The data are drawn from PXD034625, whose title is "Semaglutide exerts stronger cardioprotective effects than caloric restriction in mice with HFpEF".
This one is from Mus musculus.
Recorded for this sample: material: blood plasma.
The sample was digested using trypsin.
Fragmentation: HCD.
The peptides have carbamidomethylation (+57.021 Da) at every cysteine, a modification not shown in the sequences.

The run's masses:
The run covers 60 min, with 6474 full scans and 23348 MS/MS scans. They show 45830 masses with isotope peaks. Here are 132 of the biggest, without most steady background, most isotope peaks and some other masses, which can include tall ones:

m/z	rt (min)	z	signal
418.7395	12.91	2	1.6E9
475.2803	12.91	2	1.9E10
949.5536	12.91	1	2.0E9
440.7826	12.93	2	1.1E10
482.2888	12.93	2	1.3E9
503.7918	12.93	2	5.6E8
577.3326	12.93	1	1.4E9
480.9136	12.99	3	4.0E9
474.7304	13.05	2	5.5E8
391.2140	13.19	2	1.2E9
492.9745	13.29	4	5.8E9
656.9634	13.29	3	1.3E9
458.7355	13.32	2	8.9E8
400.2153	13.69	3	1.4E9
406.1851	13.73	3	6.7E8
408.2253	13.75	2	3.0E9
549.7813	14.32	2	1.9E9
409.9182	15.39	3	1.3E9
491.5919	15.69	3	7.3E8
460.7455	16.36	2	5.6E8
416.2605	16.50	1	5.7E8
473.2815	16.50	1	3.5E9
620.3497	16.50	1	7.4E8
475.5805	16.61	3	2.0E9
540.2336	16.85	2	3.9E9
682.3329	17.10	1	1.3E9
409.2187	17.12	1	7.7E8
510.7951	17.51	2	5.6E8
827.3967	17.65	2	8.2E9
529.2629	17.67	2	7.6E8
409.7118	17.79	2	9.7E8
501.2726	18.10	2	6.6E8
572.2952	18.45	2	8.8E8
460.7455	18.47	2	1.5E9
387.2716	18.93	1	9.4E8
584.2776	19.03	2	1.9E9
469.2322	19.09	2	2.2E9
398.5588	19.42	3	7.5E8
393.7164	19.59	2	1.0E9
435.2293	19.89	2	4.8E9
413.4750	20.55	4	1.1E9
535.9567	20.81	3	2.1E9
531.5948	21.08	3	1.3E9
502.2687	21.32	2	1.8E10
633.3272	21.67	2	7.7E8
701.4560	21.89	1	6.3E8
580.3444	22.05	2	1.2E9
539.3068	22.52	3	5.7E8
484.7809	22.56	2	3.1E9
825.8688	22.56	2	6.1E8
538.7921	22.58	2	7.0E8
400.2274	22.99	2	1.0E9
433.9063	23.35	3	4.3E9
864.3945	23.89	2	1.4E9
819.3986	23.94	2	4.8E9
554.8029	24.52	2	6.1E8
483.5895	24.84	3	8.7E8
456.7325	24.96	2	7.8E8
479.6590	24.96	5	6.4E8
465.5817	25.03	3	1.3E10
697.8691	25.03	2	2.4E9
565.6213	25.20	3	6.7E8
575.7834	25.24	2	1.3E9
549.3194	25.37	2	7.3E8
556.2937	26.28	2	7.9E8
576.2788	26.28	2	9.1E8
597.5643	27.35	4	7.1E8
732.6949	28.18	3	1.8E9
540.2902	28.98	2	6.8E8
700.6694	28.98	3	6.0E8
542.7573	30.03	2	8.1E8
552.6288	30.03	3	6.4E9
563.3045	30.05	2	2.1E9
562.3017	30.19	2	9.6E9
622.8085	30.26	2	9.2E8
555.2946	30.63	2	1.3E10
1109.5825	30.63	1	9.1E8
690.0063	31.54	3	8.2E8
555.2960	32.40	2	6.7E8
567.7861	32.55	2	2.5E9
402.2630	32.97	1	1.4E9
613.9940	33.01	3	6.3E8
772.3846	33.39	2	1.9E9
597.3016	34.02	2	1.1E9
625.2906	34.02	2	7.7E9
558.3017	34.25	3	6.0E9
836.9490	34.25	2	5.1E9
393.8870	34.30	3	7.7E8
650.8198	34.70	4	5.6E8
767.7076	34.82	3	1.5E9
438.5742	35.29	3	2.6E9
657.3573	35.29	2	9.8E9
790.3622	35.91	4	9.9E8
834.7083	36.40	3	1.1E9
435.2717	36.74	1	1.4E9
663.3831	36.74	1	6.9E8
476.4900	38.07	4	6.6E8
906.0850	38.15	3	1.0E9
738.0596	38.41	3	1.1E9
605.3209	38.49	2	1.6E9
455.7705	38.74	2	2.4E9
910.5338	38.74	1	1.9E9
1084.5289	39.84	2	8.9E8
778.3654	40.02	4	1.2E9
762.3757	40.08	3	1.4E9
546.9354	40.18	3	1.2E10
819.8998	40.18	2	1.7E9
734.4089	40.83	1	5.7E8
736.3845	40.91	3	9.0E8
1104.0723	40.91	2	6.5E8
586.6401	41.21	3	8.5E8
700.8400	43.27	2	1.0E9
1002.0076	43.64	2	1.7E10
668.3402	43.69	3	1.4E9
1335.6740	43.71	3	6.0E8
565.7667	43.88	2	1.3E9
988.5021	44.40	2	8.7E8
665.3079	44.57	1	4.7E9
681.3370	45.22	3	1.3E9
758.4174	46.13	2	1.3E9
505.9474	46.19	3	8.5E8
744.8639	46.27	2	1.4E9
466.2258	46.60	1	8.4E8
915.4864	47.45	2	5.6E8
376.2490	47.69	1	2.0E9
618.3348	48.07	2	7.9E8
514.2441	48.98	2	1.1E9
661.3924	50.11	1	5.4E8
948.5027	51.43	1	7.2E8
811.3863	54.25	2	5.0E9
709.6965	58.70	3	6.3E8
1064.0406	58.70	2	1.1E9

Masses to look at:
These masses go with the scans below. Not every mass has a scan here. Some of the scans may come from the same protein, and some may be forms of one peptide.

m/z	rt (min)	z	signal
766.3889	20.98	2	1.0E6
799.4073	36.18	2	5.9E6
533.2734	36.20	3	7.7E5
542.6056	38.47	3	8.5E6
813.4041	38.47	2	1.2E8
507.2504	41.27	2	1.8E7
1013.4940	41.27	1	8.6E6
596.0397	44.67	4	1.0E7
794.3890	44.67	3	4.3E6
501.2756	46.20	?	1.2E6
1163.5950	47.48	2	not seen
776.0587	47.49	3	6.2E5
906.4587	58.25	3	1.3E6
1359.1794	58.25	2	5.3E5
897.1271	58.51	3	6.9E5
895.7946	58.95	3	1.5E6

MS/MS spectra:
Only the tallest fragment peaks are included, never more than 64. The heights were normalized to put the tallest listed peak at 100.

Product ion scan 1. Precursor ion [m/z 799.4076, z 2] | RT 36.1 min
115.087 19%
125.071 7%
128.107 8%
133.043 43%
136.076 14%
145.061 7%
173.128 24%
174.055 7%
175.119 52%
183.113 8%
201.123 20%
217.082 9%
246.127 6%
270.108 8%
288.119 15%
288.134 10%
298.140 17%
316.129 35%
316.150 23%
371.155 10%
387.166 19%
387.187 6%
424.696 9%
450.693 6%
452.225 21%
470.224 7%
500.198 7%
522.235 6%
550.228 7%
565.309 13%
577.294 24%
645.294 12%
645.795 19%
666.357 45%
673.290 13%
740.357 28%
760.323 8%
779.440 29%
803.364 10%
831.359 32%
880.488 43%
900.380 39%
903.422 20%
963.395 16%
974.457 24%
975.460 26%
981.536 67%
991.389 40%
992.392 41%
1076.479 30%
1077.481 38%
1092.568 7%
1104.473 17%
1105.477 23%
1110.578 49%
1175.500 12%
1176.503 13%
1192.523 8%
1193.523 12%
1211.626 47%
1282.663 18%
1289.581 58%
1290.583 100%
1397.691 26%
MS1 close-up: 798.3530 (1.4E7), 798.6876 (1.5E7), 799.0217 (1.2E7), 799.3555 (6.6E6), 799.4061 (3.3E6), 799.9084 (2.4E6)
Putative peptide: VTDATETTITISW[Trp->Kynurenin]R, probability 0.90
Source protein: Fibronectin (Fn1, P11276)
Peak labels: 175.12 -> y1, 452.23 -> y3, 565.31 -> y4, 666.36 -> y5, 779.44 -> y6, 880.49 -> y7, 981.54 -> y8, 1110.58 -> y9, 1211.63 -> y10, 1282.66 -> y11, 1397.69 -> y12, 201.12 -> b2, 316.15 -> b3, 387.19 -> b4, 1092.57 -> y9-H2O, 183.11 -> b2-H2O, 298.14 -> b3-H2O, 470.22 -> b5-H2O, 173.13 -> a2, 270.11 -> int(TDA-H2O), 288.12 -> int(TDA)

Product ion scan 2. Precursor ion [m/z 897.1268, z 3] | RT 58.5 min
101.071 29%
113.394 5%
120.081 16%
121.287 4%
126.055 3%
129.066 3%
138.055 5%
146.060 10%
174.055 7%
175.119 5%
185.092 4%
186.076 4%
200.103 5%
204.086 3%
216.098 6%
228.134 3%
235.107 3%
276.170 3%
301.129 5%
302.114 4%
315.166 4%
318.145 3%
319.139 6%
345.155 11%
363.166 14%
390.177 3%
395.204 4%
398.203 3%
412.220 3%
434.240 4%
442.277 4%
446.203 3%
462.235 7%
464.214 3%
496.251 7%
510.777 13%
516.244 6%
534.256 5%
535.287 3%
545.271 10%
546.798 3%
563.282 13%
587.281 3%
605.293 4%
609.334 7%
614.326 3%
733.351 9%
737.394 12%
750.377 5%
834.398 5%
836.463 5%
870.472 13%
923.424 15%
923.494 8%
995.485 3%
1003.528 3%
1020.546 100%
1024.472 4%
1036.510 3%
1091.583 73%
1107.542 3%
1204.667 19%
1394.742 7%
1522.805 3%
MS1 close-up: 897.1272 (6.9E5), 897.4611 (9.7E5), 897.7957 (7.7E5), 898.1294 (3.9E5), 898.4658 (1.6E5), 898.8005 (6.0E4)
Putative peptide: FSQVTPTSFTAQW[Trp->Kynurenin]IAPSVQLTGYR, probability 0.90
Source protein: Fibronectin (Fn1, P11276)
Peak labels: 175.12 -> y1, 395.20 -> y3, 496.25 -> y4, 609.33 -> y5, 737.39 -> y6, 836.46 -> y7, 923.49 -> y8, 1020.55 -> y9, 510.78 -> y9^2, 1091.58 -> y10, 1204.67 -> y11, 1394.74 -> y12, 1522.81 -> y13, 235.11 -> b2, 363.17 -> b3, 462.24 -> b4, 563.28 -> b5, 995.49 -> b9, 1003.53 -> y9-NH3, 345.16 -> b3-H2O, 545.27 -> b5-H2O, 434.24 -> a4, 535.29 -> a5, 185.09 -> int(PS), 200.10 -> int(AQ), 216.10 -> int(SQ), 228.13 -> int(QV), 315.17 -> int(SQV), 319.14 -> int(QW[Trp->Kynurenin]), 390.18 -> int(AQW[Trp->Kynurenin]), 412.22 -> int(PSVQ), 534.26 -> int(PTSFT), 605.29 -> int(PTSFTA), 101.07 -> immonium Q, 120.08 -> immonium F

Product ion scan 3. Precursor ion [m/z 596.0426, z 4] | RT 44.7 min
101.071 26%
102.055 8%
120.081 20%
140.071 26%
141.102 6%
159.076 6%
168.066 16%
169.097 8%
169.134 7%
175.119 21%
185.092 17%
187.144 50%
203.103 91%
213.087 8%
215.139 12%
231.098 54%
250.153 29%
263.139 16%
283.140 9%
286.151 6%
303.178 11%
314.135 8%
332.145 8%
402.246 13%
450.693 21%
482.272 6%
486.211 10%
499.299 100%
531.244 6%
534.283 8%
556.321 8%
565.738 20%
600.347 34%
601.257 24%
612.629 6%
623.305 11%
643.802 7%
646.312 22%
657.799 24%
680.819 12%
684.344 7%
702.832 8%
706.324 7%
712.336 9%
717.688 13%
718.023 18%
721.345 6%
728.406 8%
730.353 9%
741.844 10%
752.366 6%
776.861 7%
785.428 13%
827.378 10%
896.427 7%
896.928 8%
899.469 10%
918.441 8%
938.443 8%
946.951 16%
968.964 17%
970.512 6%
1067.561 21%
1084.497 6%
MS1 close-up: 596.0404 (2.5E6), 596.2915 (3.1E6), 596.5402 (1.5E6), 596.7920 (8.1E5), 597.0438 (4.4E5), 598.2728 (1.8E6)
Putative peptide: TETITGFQVDAIPANGQTPVQR, carrying a potassium ion in place of a proton (+37.956 Da) at an undetermined site, probability 0.90
Source protein: Fibronectin (Fn1, P11276)
Peak labels: 175.12 -> y1, 303.18 -> y2, 402.25 -> y3, 499.30 -> y4, 250.15 -> y4^2, 600.35 -> y5, 728.41 -> y6, 785.43 -> y7, 899.47 -> y8, 970.51 -> y9, 1067.56 -> y10, 534.28 -> y10^2, 702.83 -> y13^2, 752.37 -> y14^2, 918.44 -> y17^2, 968.96 -> y18^2, 231.10 -> b2, 332.15 -> b3, 286.15 -> y2-NH3, 482.27 -> y4-NH3, 213.09 -> b2-H2O, 314.14 -> b3-H2O, 203.10 -> a2, 141.10 -> int(PA-CO), 159.08 -> int(TG), 169.10 -> int(PA), 187.14 -> int(TI-CO), 215.14 -> int(TI), 283.14 -> int(PAN), 101.07 -> immonium Q, 102.06 -> immonium E, 120.08 -> immonium F

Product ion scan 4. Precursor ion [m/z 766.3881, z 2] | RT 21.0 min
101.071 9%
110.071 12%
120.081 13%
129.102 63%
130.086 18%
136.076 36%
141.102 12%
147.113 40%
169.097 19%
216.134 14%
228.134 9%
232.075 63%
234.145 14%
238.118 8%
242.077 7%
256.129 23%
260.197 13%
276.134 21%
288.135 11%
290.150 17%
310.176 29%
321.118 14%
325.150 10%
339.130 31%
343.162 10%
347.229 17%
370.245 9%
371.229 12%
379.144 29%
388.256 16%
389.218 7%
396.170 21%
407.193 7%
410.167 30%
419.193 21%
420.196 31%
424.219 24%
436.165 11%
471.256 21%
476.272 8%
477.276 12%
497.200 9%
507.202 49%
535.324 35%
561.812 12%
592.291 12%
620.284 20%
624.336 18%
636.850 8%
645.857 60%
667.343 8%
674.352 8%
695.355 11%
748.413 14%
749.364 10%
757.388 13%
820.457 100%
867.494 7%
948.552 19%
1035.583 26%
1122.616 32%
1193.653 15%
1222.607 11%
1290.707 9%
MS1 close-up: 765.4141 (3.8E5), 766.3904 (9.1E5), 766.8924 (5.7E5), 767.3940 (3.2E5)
Putative peptide: GD[Dehydrated]SPASSKPVSINYK, probability 0.60; else GDS[Dehydrated]PASSKPVSINYK, probability 0.25
These differ only in where the modification sits.
Source protein: Fibronectin (Fn1, P11276)
Peak labels, assuming the first: 147.11 -> y1, 310.18 -> y2, 424.22 -> y3, 624.34 -> y5, 820.46 -> y7, 948.55 -> y8, 1035.58 -> y9, 1122.62 -> y10, 561.81 -> y10^2, 1193.65 -> y11, 1290.71 -> y12, 645.86 -> y12^2, 242.08 -> b3, 339.13 -> b4, 410.17 -> b5, 497.20 -> b6, 1222.61 -> b13, 129.10 -> y1-H2O, 130.09 -> y1-NH3, 407.19 -> y3-NH3, 636.85 -> y12-H2O^2, 321.12 -> b4-H2O, 757.39 -> precursor-H2O^2, 141.10 -> int(PA-CO), 169.10 -> int(PA), 216.13 -> int(SK), 228.13 -> int(IN), 238.12 -> int(SPA-H2O), 256.13 -> int(SPA), 343.16 -> int(SPAS), 471.26 -> int(PASSK), 674.35 -> int(PVSINY), 136.08 -> immonium Y

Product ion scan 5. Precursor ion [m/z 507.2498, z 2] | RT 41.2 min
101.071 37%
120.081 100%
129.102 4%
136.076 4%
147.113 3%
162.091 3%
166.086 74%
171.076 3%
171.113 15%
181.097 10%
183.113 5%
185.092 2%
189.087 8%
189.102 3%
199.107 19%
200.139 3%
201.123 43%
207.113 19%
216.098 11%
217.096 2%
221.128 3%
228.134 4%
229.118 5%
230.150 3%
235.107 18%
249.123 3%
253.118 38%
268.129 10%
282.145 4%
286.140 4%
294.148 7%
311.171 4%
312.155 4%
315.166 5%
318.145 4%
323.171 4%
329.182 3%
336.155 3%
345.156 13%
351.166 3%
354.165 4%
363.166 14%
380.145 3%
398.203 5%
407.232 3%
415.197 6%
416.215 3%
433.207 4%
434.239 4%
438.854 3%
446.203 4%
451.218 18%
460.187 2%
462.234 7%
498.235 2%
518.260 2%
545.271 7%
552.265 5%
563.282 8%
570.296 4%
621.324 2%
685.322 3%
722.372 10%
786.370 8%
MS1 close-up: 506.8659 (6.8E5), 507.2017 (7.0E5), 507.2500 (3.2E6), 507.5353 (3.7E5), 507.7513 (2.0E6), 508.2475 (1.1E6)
Compared with scan 2, the neutral mass is about 1675.87 Da lighter. Recurring here: that scan's b2, b3, b4 and b5.
Putative peptide: FSQVTPTSF, probability 0.99
Source protein: Fibronectin (Fn1, P11276)
Peak labels: 166.09 -> y1, 253.12 -> y2, 354.17 -> y3, 451.22 -> y4, 552.27 -> y5, 235.11 -> b2, 363.17 -> b3, 462.23 -> b4, 563.28 -> b5, 336.16 -> y3-H2O, 433.21 -> y4-H2O, 217.10 -> b2-H2O, 345.16 -> b3-H2O, 545.27 -> b5-H2O, 207.11 -> a2, 434.24 -> a4, 171.08 -> int(TS-H2O), 171.11 -> int(TP-CO), 181.10 -> int(TP-H2O), 183.11 -> int(VT-H2O), 189.09 -> int(TS), 199.11 -> int(TP), 200.14 -> int(QV-CO), 201.12 -> int(VT), 216.10 -> int(SQ), 228.13 -> int(QV), 268.13 -> int(PTS-H2O), 286.14 -> int(PTS), 311.17 -> int(QVT-H2O), 315.17 -> int(SQV), 329.18 -> int(QVT), 416.22 -> int(SQVT), 101.07 -> immonium Q, 120.08 -> immonium F

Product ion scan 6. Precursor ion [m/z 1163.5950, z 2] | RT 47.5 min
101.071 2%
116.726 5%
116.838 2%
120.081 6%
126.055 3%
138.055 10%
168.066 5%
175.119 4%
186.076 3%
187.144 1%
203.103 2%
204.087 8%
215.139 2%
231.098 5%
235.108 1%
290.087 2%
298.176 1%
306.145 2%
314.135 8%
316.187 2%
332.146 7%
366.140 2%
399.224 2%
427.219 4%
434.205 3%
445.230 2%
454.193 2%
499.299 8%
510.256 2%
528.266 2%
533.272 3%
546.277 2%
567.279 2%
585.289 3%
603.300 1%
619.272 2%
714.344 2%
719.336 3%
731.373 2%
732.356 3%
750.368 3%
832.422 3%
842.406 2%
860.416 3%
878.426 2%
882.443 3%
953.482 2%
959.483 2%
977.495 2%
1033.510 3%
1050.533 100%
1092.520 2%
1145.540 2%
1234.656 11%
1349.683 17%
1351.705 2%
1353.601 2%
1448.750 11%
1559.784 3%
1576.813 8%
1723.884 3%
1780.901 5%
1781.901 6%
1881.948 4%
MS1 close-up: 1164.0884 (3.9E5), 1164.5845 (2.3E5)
Putative peptide: TETITGFQVDAIPAN[Ammonia-loss]GQTPVQR, probability 0.25; else TETITGFQVDAIPANGQ[Ammonia-loss]TPVQR, probability 0.15
These differ only in where the modification sits.
Source protein: Fibronectin (Fn1, P11276), if the peptide is right
Peak labels, assuming the first: 175.12 -> y1, 499.30 -> y4, 882.44 -> y8, 953.48 -> y9, 1050.53 -> y10, 1234.66 -> y12, 1349.68 -> y13, 1448.75 -> y14, 1576.81 -> y15, 1723.88 -> y16, 1780.90 -> y17, 1881.95 -> y18, 231.10 -> b2, 332.15 -> b3, 445.23 -> b4, 546.28 -> b5, 603.30 -> b6, 750.37 -> b7, 878.43 -> b8, 977.50 -> b9, 1092.52 -> b10, 1033.51 -> y10-NH3, 1559.78 -> y15-NH3, 314.14 -> b3-H2O, 427.22 -> b4-H2O, 528.27 -> b5-H2O, 585.29 -> b6-H2O, 732.36 -> b7-H2O, 860.42 -> b8-H2O, 959.48 -> b9-H2O, 1145.54 -> b11-H2O, 203.10 -> a2, 187.14 -> int(TI-CO), 215.14 -> int(TI), 298.18 -> int(TPV), 306.15 -> int(TGF), 316.19 -> int(TIT), 399.22 -> int(VDAI), 434.21 -> int(TGFQ), 101.07 -> immonium Q, 120.08 -> immonium F, 1781.90 -> y17 iso1

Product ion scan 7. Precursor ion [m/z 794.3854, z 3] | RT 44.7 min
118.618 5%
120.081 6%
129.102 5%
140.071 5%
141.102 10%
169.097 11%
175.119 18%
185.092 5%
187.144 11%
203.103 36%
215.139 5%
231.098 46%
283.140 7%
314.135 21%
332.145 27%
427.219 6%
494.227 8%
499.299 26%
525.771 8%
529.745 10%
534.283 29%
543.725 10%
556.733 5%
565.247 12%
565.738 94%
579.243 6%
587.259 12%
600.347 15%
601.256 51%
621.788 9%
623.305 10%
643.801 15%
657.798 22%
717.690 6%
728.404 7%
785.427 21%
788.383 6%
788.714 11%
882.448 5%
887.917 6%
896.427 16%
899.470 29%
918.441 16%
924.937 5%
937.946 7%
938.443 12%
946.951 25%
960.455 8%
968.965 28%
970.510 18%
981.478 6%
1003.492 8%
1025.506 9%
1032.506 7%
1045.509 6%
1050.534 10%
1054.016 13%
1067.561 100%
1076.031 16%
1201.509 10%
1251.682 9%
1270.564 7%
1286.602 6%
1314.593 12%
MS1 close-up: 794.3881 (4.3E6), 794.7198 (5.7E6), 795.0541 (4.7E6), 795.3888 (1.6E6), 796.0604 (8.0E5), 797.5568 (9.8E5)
The same neutral mass as scan 3, in a different charge state and at about the same time. A modification may sit on another residue here, which would move the fragments between the two sites. The peaks in common include scan 3's y6, y7, y8, y9, y10, y10^2, y17^2 and y18^2.
Putative peptide: TETITGFQVDAIPANGQTPVQR with a calcium ion in place of two protons (+37.947 Da) (unlocalised), probability 0.90
Source protein: Fibronectin (Fn1, P11276)
Peak labels: 175.12 -> y1, 499.30 -> y4, 600.35 -> y5, 728.40 -> y6, 785.43 -> y7, 899.47 -> y8, 970.51 -> y9, 1067.56 -> y10, 534.28 -> y10^2, 1251.68 -> y12, 918.44 -> y17^2, 968.97 -> y18^2, 1025.51 -> y19^2, 1076.03 -> y20^2, 717.69 -> y20^3, 231.10 -> b2, 332.15 -> b3, 1201.51 -> b11, 1314.59 -> b12, 882.45 -> y8-NH3, 1050.53 -> y10-NH3, 525.77 -> y10-NH3^2, 314.14 -> b3-H2O, 427.22 -> b4-H2O, 203.10 -> a2, 1286.60 -> a12, 788.38 -> precursor-H2O^3, 788.71 -> precursor-NH3^3, 141.10 -> int(PA-CO), 169.10 -> int(PA), 187.14 -> int(TI-CO), 215.14 -> int(TI), 283.14 -> int(PAN), 120.08 -> immonium F

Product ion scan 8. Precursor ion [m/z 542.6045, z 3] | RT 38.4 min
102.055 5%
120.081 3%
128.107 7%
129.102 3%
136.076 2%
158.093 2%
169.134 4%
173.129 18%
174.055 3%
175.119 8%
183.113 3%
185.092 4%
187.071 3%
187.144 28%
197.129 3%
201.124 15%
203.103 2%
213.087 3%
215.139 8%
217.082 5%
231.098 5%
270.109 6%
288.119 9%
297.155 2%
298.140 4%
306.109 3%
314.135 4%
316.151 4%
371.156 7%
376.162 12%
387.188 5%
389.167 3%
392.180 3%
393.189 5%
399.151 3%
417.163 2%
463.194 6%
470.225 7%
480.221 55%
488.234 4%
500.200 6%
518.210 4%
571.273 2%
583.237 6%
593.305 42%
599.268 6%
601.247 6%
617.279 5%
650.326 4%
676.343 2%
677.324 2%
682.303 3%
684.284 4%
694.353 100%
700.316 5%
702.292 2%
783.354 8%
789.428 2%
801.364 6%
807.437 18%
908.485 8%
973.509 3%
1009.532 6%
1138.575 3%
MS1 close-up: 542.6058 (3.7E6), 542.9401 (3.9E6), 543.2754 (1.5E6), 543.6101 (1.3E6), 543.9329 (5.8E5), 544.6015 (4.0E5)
Against scan 1, this peptide measures about 27.99 Da heavier. Shared peaks include scan 1's b2, b3, b4 and y1. Shifted by that mass: that scan's y3 to 480.22, y4 to 593.31, y5 to 694.35, y6 to 807.44, y7 to 908.49.
Putative peptide: VTDATETTITISW[Dioxidation]R, probability 0.90
Source protein: Fibronectin (Fn1, P11276)
Peak labels: 175.12 -> y1, 393.19 -> y2, 480.22 -> y3, 593.31 -> y4, 297.16 -> y4^2, 694.35 -> y5, 807.44 -> y6, 908.49 -> y7, 1009.53 -> y8, 1138.58 -> y9, 201.12 -> b2, 316.15 -> b3, 387.19 -> b4, 488.23 -> b5, 617.28 -> b6, 158.09 -> y1-NH3, 376.16 -> y2-NH3, 463.19 -> y3-NH3, 676.34 -> y5-H2O, 677.32 -> y5-NH3, 789.43 -> y6-H2O, 183.11 -> b2-H2O, 298.14 -> b3-H2O, 470.23 -> b5-H2O, 599.27 -> b6-H2O, 700.32 -> b7-H2O, 801.36 -> b8-H2O, 173.13 -> a2, 185.09 -> int(TT-H2O), 187.07 -> int(DA), 187.14 -> int(TI-CO), 197.13 -> int(TI-H2O), 203.10 -> int(TT), 213.09 -> int(TE-H2O), 215.14 -> int(TI), 217.08 -> int(TD), 231.10 -> int(TE), 270.11 -> int(TDA-H2O), 288.12 -> int(TDA), 306.11 -> int(SW[Dioxidation]), 389.17 -> int(TDAT), 417.16 -> int(DATE), 102.06 -> immonium E

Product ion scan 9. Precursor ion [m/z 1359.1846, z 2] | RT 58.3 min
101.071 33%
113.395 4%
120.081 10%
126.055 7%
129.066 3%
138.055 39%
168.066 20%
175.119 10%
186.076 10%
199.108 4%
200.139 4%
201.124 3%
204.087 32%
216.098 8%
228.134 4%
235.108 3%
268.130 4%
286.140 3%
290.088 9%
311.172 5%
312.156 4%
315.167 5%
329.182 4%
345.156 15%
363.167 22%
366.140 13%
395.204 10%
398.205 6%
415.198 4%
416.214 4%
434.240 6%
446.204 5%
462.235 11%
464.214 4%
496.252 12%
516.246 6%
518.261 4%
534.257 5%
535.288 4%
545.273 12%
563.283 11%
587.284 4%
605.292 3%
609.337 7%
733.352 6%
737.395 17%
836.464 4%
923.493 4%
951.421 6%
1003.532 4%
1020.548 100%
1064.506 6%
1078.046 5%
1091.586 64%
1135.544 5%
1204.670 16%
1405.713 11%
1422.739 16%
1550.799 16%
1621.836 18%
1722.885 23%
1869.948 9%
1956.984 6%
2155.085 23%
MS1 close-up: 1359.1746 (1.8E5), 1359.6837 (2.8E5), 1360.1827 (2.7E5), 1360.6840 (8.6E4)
Relative to scan 2, the neutral mass is about 28.00 Da heavier. The peaks in common include scan 2's y4, y5, y6, y7, y8, y9, y10 and y11. Shifted by that mass: scan 2's y12 to 1422.74, y13 to 1550.80.
Putative peptide: FSQVTPTSFTAQW[Dioxidation]IAPSVQLTGYR, probability 0.90
Source protein: Fibronectin (Fn1, P11276)
Peak labels: 175.12 -> y1, 395.20 -> y3, 496.25 -> y4, 609.34 -> y5, 737.40 -> y6, 836.46 -> y7, 923.49 -> y8, 1020.55 -> y9, 1091.59 -> y10, 1204.67 -> y11, 1422.74 -> y12, 1550.80 -> y13, 1621.84 -> y14, 1722.89 -> y15, 1869.95 -> y16, 1956.98 -> y17, 2155.09 -> y19, 1078.05 -> y19^2, 235.11 -> b2, 363.17 -> b3, 462.24 -> b4, 563.28 -> b5, 1405.71 -> y12-NH3, 345.16 -> b3-H2O, 545.27 -> b5-H2O, 434.24 -> a4, 535.29 -> a5, 199.11 -> int(TP), 200.14 -> int(QV-CO), 201.12 -> int(VT), 216.10 -> int(SQ), 228.13 -> int(QV), 268.13 -> int(PTS-H2O), 286.14 -> int(PTS), 311.17 -> int(QVT-H2O), 315.17 -> int(SQV), 329.18 -> int(QVT), 416.21 -> int(SQVT), 534.26 -> int(PTSFT), 605.29 -> int(PTSFTA), 101.07 -> immonium Q, 120.08 -> immonium F

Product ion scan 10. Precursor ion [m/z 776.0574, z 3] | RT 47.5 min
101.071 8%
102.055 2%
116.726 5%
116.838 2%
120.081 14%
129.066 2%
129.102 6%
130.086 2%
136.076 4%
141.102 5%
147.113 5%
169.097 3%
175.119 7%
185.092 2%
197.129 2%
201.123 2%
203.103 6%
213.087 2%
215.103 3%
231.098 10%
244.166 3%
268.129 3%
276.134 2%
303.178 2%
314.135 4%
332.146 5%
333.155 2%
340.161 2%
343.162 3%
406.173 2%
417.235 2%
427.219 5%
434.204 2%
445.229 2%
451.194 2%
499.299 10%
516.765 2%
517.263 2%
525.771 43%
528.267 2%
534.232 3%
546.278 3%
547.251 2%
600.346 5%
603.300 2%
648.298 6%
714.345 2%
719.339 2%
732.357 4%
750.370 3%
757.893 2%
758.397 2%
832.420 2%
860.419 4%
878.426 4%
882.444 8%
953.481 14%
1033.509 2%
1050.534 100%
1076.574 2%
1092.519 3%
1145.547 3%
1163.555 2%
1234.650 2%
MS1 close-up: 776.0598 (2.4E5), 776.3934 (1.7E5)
Putative peptide: TETITGFQVDAIPAN[Ammonia-loss]GQTPVQR, probability 0.50; else TETITGFQVDAIPANGQ[Ammonia-loss]TPVQR, probability 0.25
These differ only in where the modification sits.
Source protein: Fibronectin (Fn1, P11276), if the peptide is right
Peak labels, assuming the first: 175.12 -> y1, 303.18 -> y2, 499.30 -> y4, 600.35 -> y5, 882.44 -> y8, 953.48 -> y9, 1050.53 -> y10, 525.77 -> y10^2, 1234.65 -> y12, 231.10 -> b2, 332.15 -> b3, 445.23 -> b4, 546.28 -> b5, 603.30 -> b6, 750.37 -> b7, 878.43 -> b8, 1092.52 -> b10, 1163.56 -> b11, 1033.51 -> y10-NH3, 516.77 -> y10-H2O^2, 213.09 -> b2-H2O, 314.14 -> b3-H2O, 427.22 -> b4-H2O, 528.27 -> b5-H2O, 732.36 -> b7-H2O, 860.42 -> b8-H2O, 1145.55 -> b11-H2O, 203.10 -> a2, 417.24 -> a4, 141.10 -> int(PA-CO), 169.10 -> int(PA), 197.13 -> int(PV), 215.10 -> int(VD), 276.13 -> int(FQ), 333.16 -> int(GFQ), 343.16 -> int(QVD), 434.20 -> int(TGFQ), 451.19 -> int(PAN[Ammonia-loss]GQ), 101.07 -> immonium Q, 102.06 -> immonium E, 120.08 -> immonium F, 517.26 -> y10-H2O^2 iso1

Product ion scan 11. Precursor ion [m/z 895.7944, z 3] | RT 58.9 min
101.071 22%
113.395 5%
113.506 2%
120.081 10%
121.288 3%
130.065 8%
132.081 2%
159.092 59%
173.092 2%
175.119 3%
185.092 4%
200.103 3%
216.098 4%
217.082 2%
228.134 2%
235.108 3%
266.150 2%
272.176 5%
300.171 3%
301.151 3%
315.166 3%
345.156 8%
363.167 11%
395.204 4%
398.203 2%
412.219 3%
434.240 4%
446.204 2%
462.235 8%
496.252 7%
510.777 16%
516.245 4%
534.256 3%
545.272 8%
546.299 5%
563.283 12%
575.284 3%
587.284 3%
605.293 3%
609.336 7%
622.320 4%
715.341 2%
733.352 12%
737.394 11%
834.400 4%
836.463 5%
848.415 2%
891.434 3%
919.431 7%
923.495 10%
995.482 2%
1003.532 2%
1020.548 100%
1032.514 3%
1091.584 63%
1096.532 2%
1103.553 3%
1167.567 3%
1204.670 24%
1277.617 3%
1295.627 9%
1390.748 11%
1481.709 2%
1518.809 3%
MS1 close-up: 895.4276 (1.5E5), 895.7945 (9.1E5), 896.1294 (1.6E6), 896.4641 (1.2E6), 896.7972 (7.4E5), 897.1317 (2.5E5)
Relative to scan 2, this peptide measures about 4.00 Da lighter. The peaks in common include scan 2's y5, y6, y7, y8, y9, y9^2, y10 and y11. Moved by the same mass: that scan's y12 to 1390.75, y13 to 1518.81.
Putative peptide: FSQVTPTSFTAQWIAPSVQLTGYR, probability 0.99
Source protein: Fibronectin (Fn1, P11276)
Peak labels: 175.12 -> y1, 395.20 -> y3, 496.25 -> y4, 609.34 -> y5, 737.39 -> y6, 836.46 -> y7, 923.50 -> y8, 1020.55 -> y9, 510.78 -> y9^2, 1091.58 -> y10, 546.30 -> y10^2, 1204.67 -> y11, 1390.75 -> y12, 1518.81 -> y13, 235.11 -> b2, 363.17 -> b3, 462.24 -> b4, 563.28 -> b5, 848.42 -> b8, 995.48 -> b9, 1096.53 -> b10, 1167.57 -> b11, 1295.63 -> b12, 1481.71 -> b13, 345.16 -> b3-H2O, 545.27 -> b5-H2O, 1277.62 -> b12-H2O, 434.24 -> a4, 173.09 -> int(TA), 185.09 -> int(PS), 200.10 -> int(AQ), 216.10 -> int(SQ), 228.13 -> int(QV), 272.18 -> int(WI-CO), 300.17 -> int(WI), 301.15 -> int(TAQ), 315.17 -> int(SQV), 412.22 -> int(PSVQ), 534.26 -> int(PTSFT), 605.29 -> int(PTSFTA), 101.07 -> immonium Q, 120.08 -> immonium F, 159.09 -> immonium W

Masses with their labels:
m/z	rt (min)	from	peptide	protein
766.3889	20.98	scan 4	GD[Dehydrated]SPASSKPVSINYK (site uncertain)	Fn1
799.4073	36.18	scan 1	VTDATETTITISW[Trp->Kynurenin]R	Fn1
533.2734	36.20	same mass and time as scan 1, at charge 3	VTDATETTITISW[Trp->Kynurenin]R	Fn1
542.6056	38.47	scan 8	VTDATETTITISW[Dioxidation]R	Fn1
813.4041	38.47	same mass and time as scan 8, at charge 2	VTDATETTITISW[Dioxidation]R	Fn1
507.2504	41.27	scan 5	FSQVTPTSF	Fn1
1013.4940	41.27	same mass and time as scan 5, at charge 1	FSQVTPTSF	Fn1
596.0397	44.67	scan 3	TETITGFQVDAIPANGQTPVQR with a potassium ion in place of a proton (+37.956 Da) (unlocalised)	Fn1
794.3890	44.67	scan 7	TETITGFQVDAIPANGQTPVQR and a calcium ion in place of two protons (+37.947 Da), position not fixed by the fragments	Fn1
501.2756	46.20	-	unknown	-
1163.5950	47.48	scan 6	TETITGFQVDAIPAN[Ammonia-loss]GQTPVQR (only a guess)	Fn1, if the peptide is right
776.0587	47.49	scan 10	TETITGFQVDAIPAN[Ammonia-loss]GQTPVQR (only a guess)	Fn1, if the peptide is right
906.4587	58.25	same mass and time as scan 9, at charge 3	FSQVTPTSFTAQW[Dioxidation]IAPSVQLTGYR	Fn1
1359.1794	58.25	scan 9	FSQVTPTSFTAQW[Dioxidation]IAPSVQLTGYR	Fn1
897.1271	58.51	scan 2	FSQVTPTSFTAQW[Trp->Kynurenin]IAPSVQLTGYR	Fn1
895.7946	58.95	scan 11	FSQVTPTSFTAQWIAPSVQLTGYR	Fn1

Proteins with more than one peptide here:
- Scans 1, 2, 3, 4, 5, 7, 8, 9 and 11: 5 peptides of Fibronectin (Fn1, P11276). These scans cover residues 1615-1629, 1820-1843, 1912-1925 and 1928-1949 of its 2477 residues. Scans 6 and 10 may belong here too.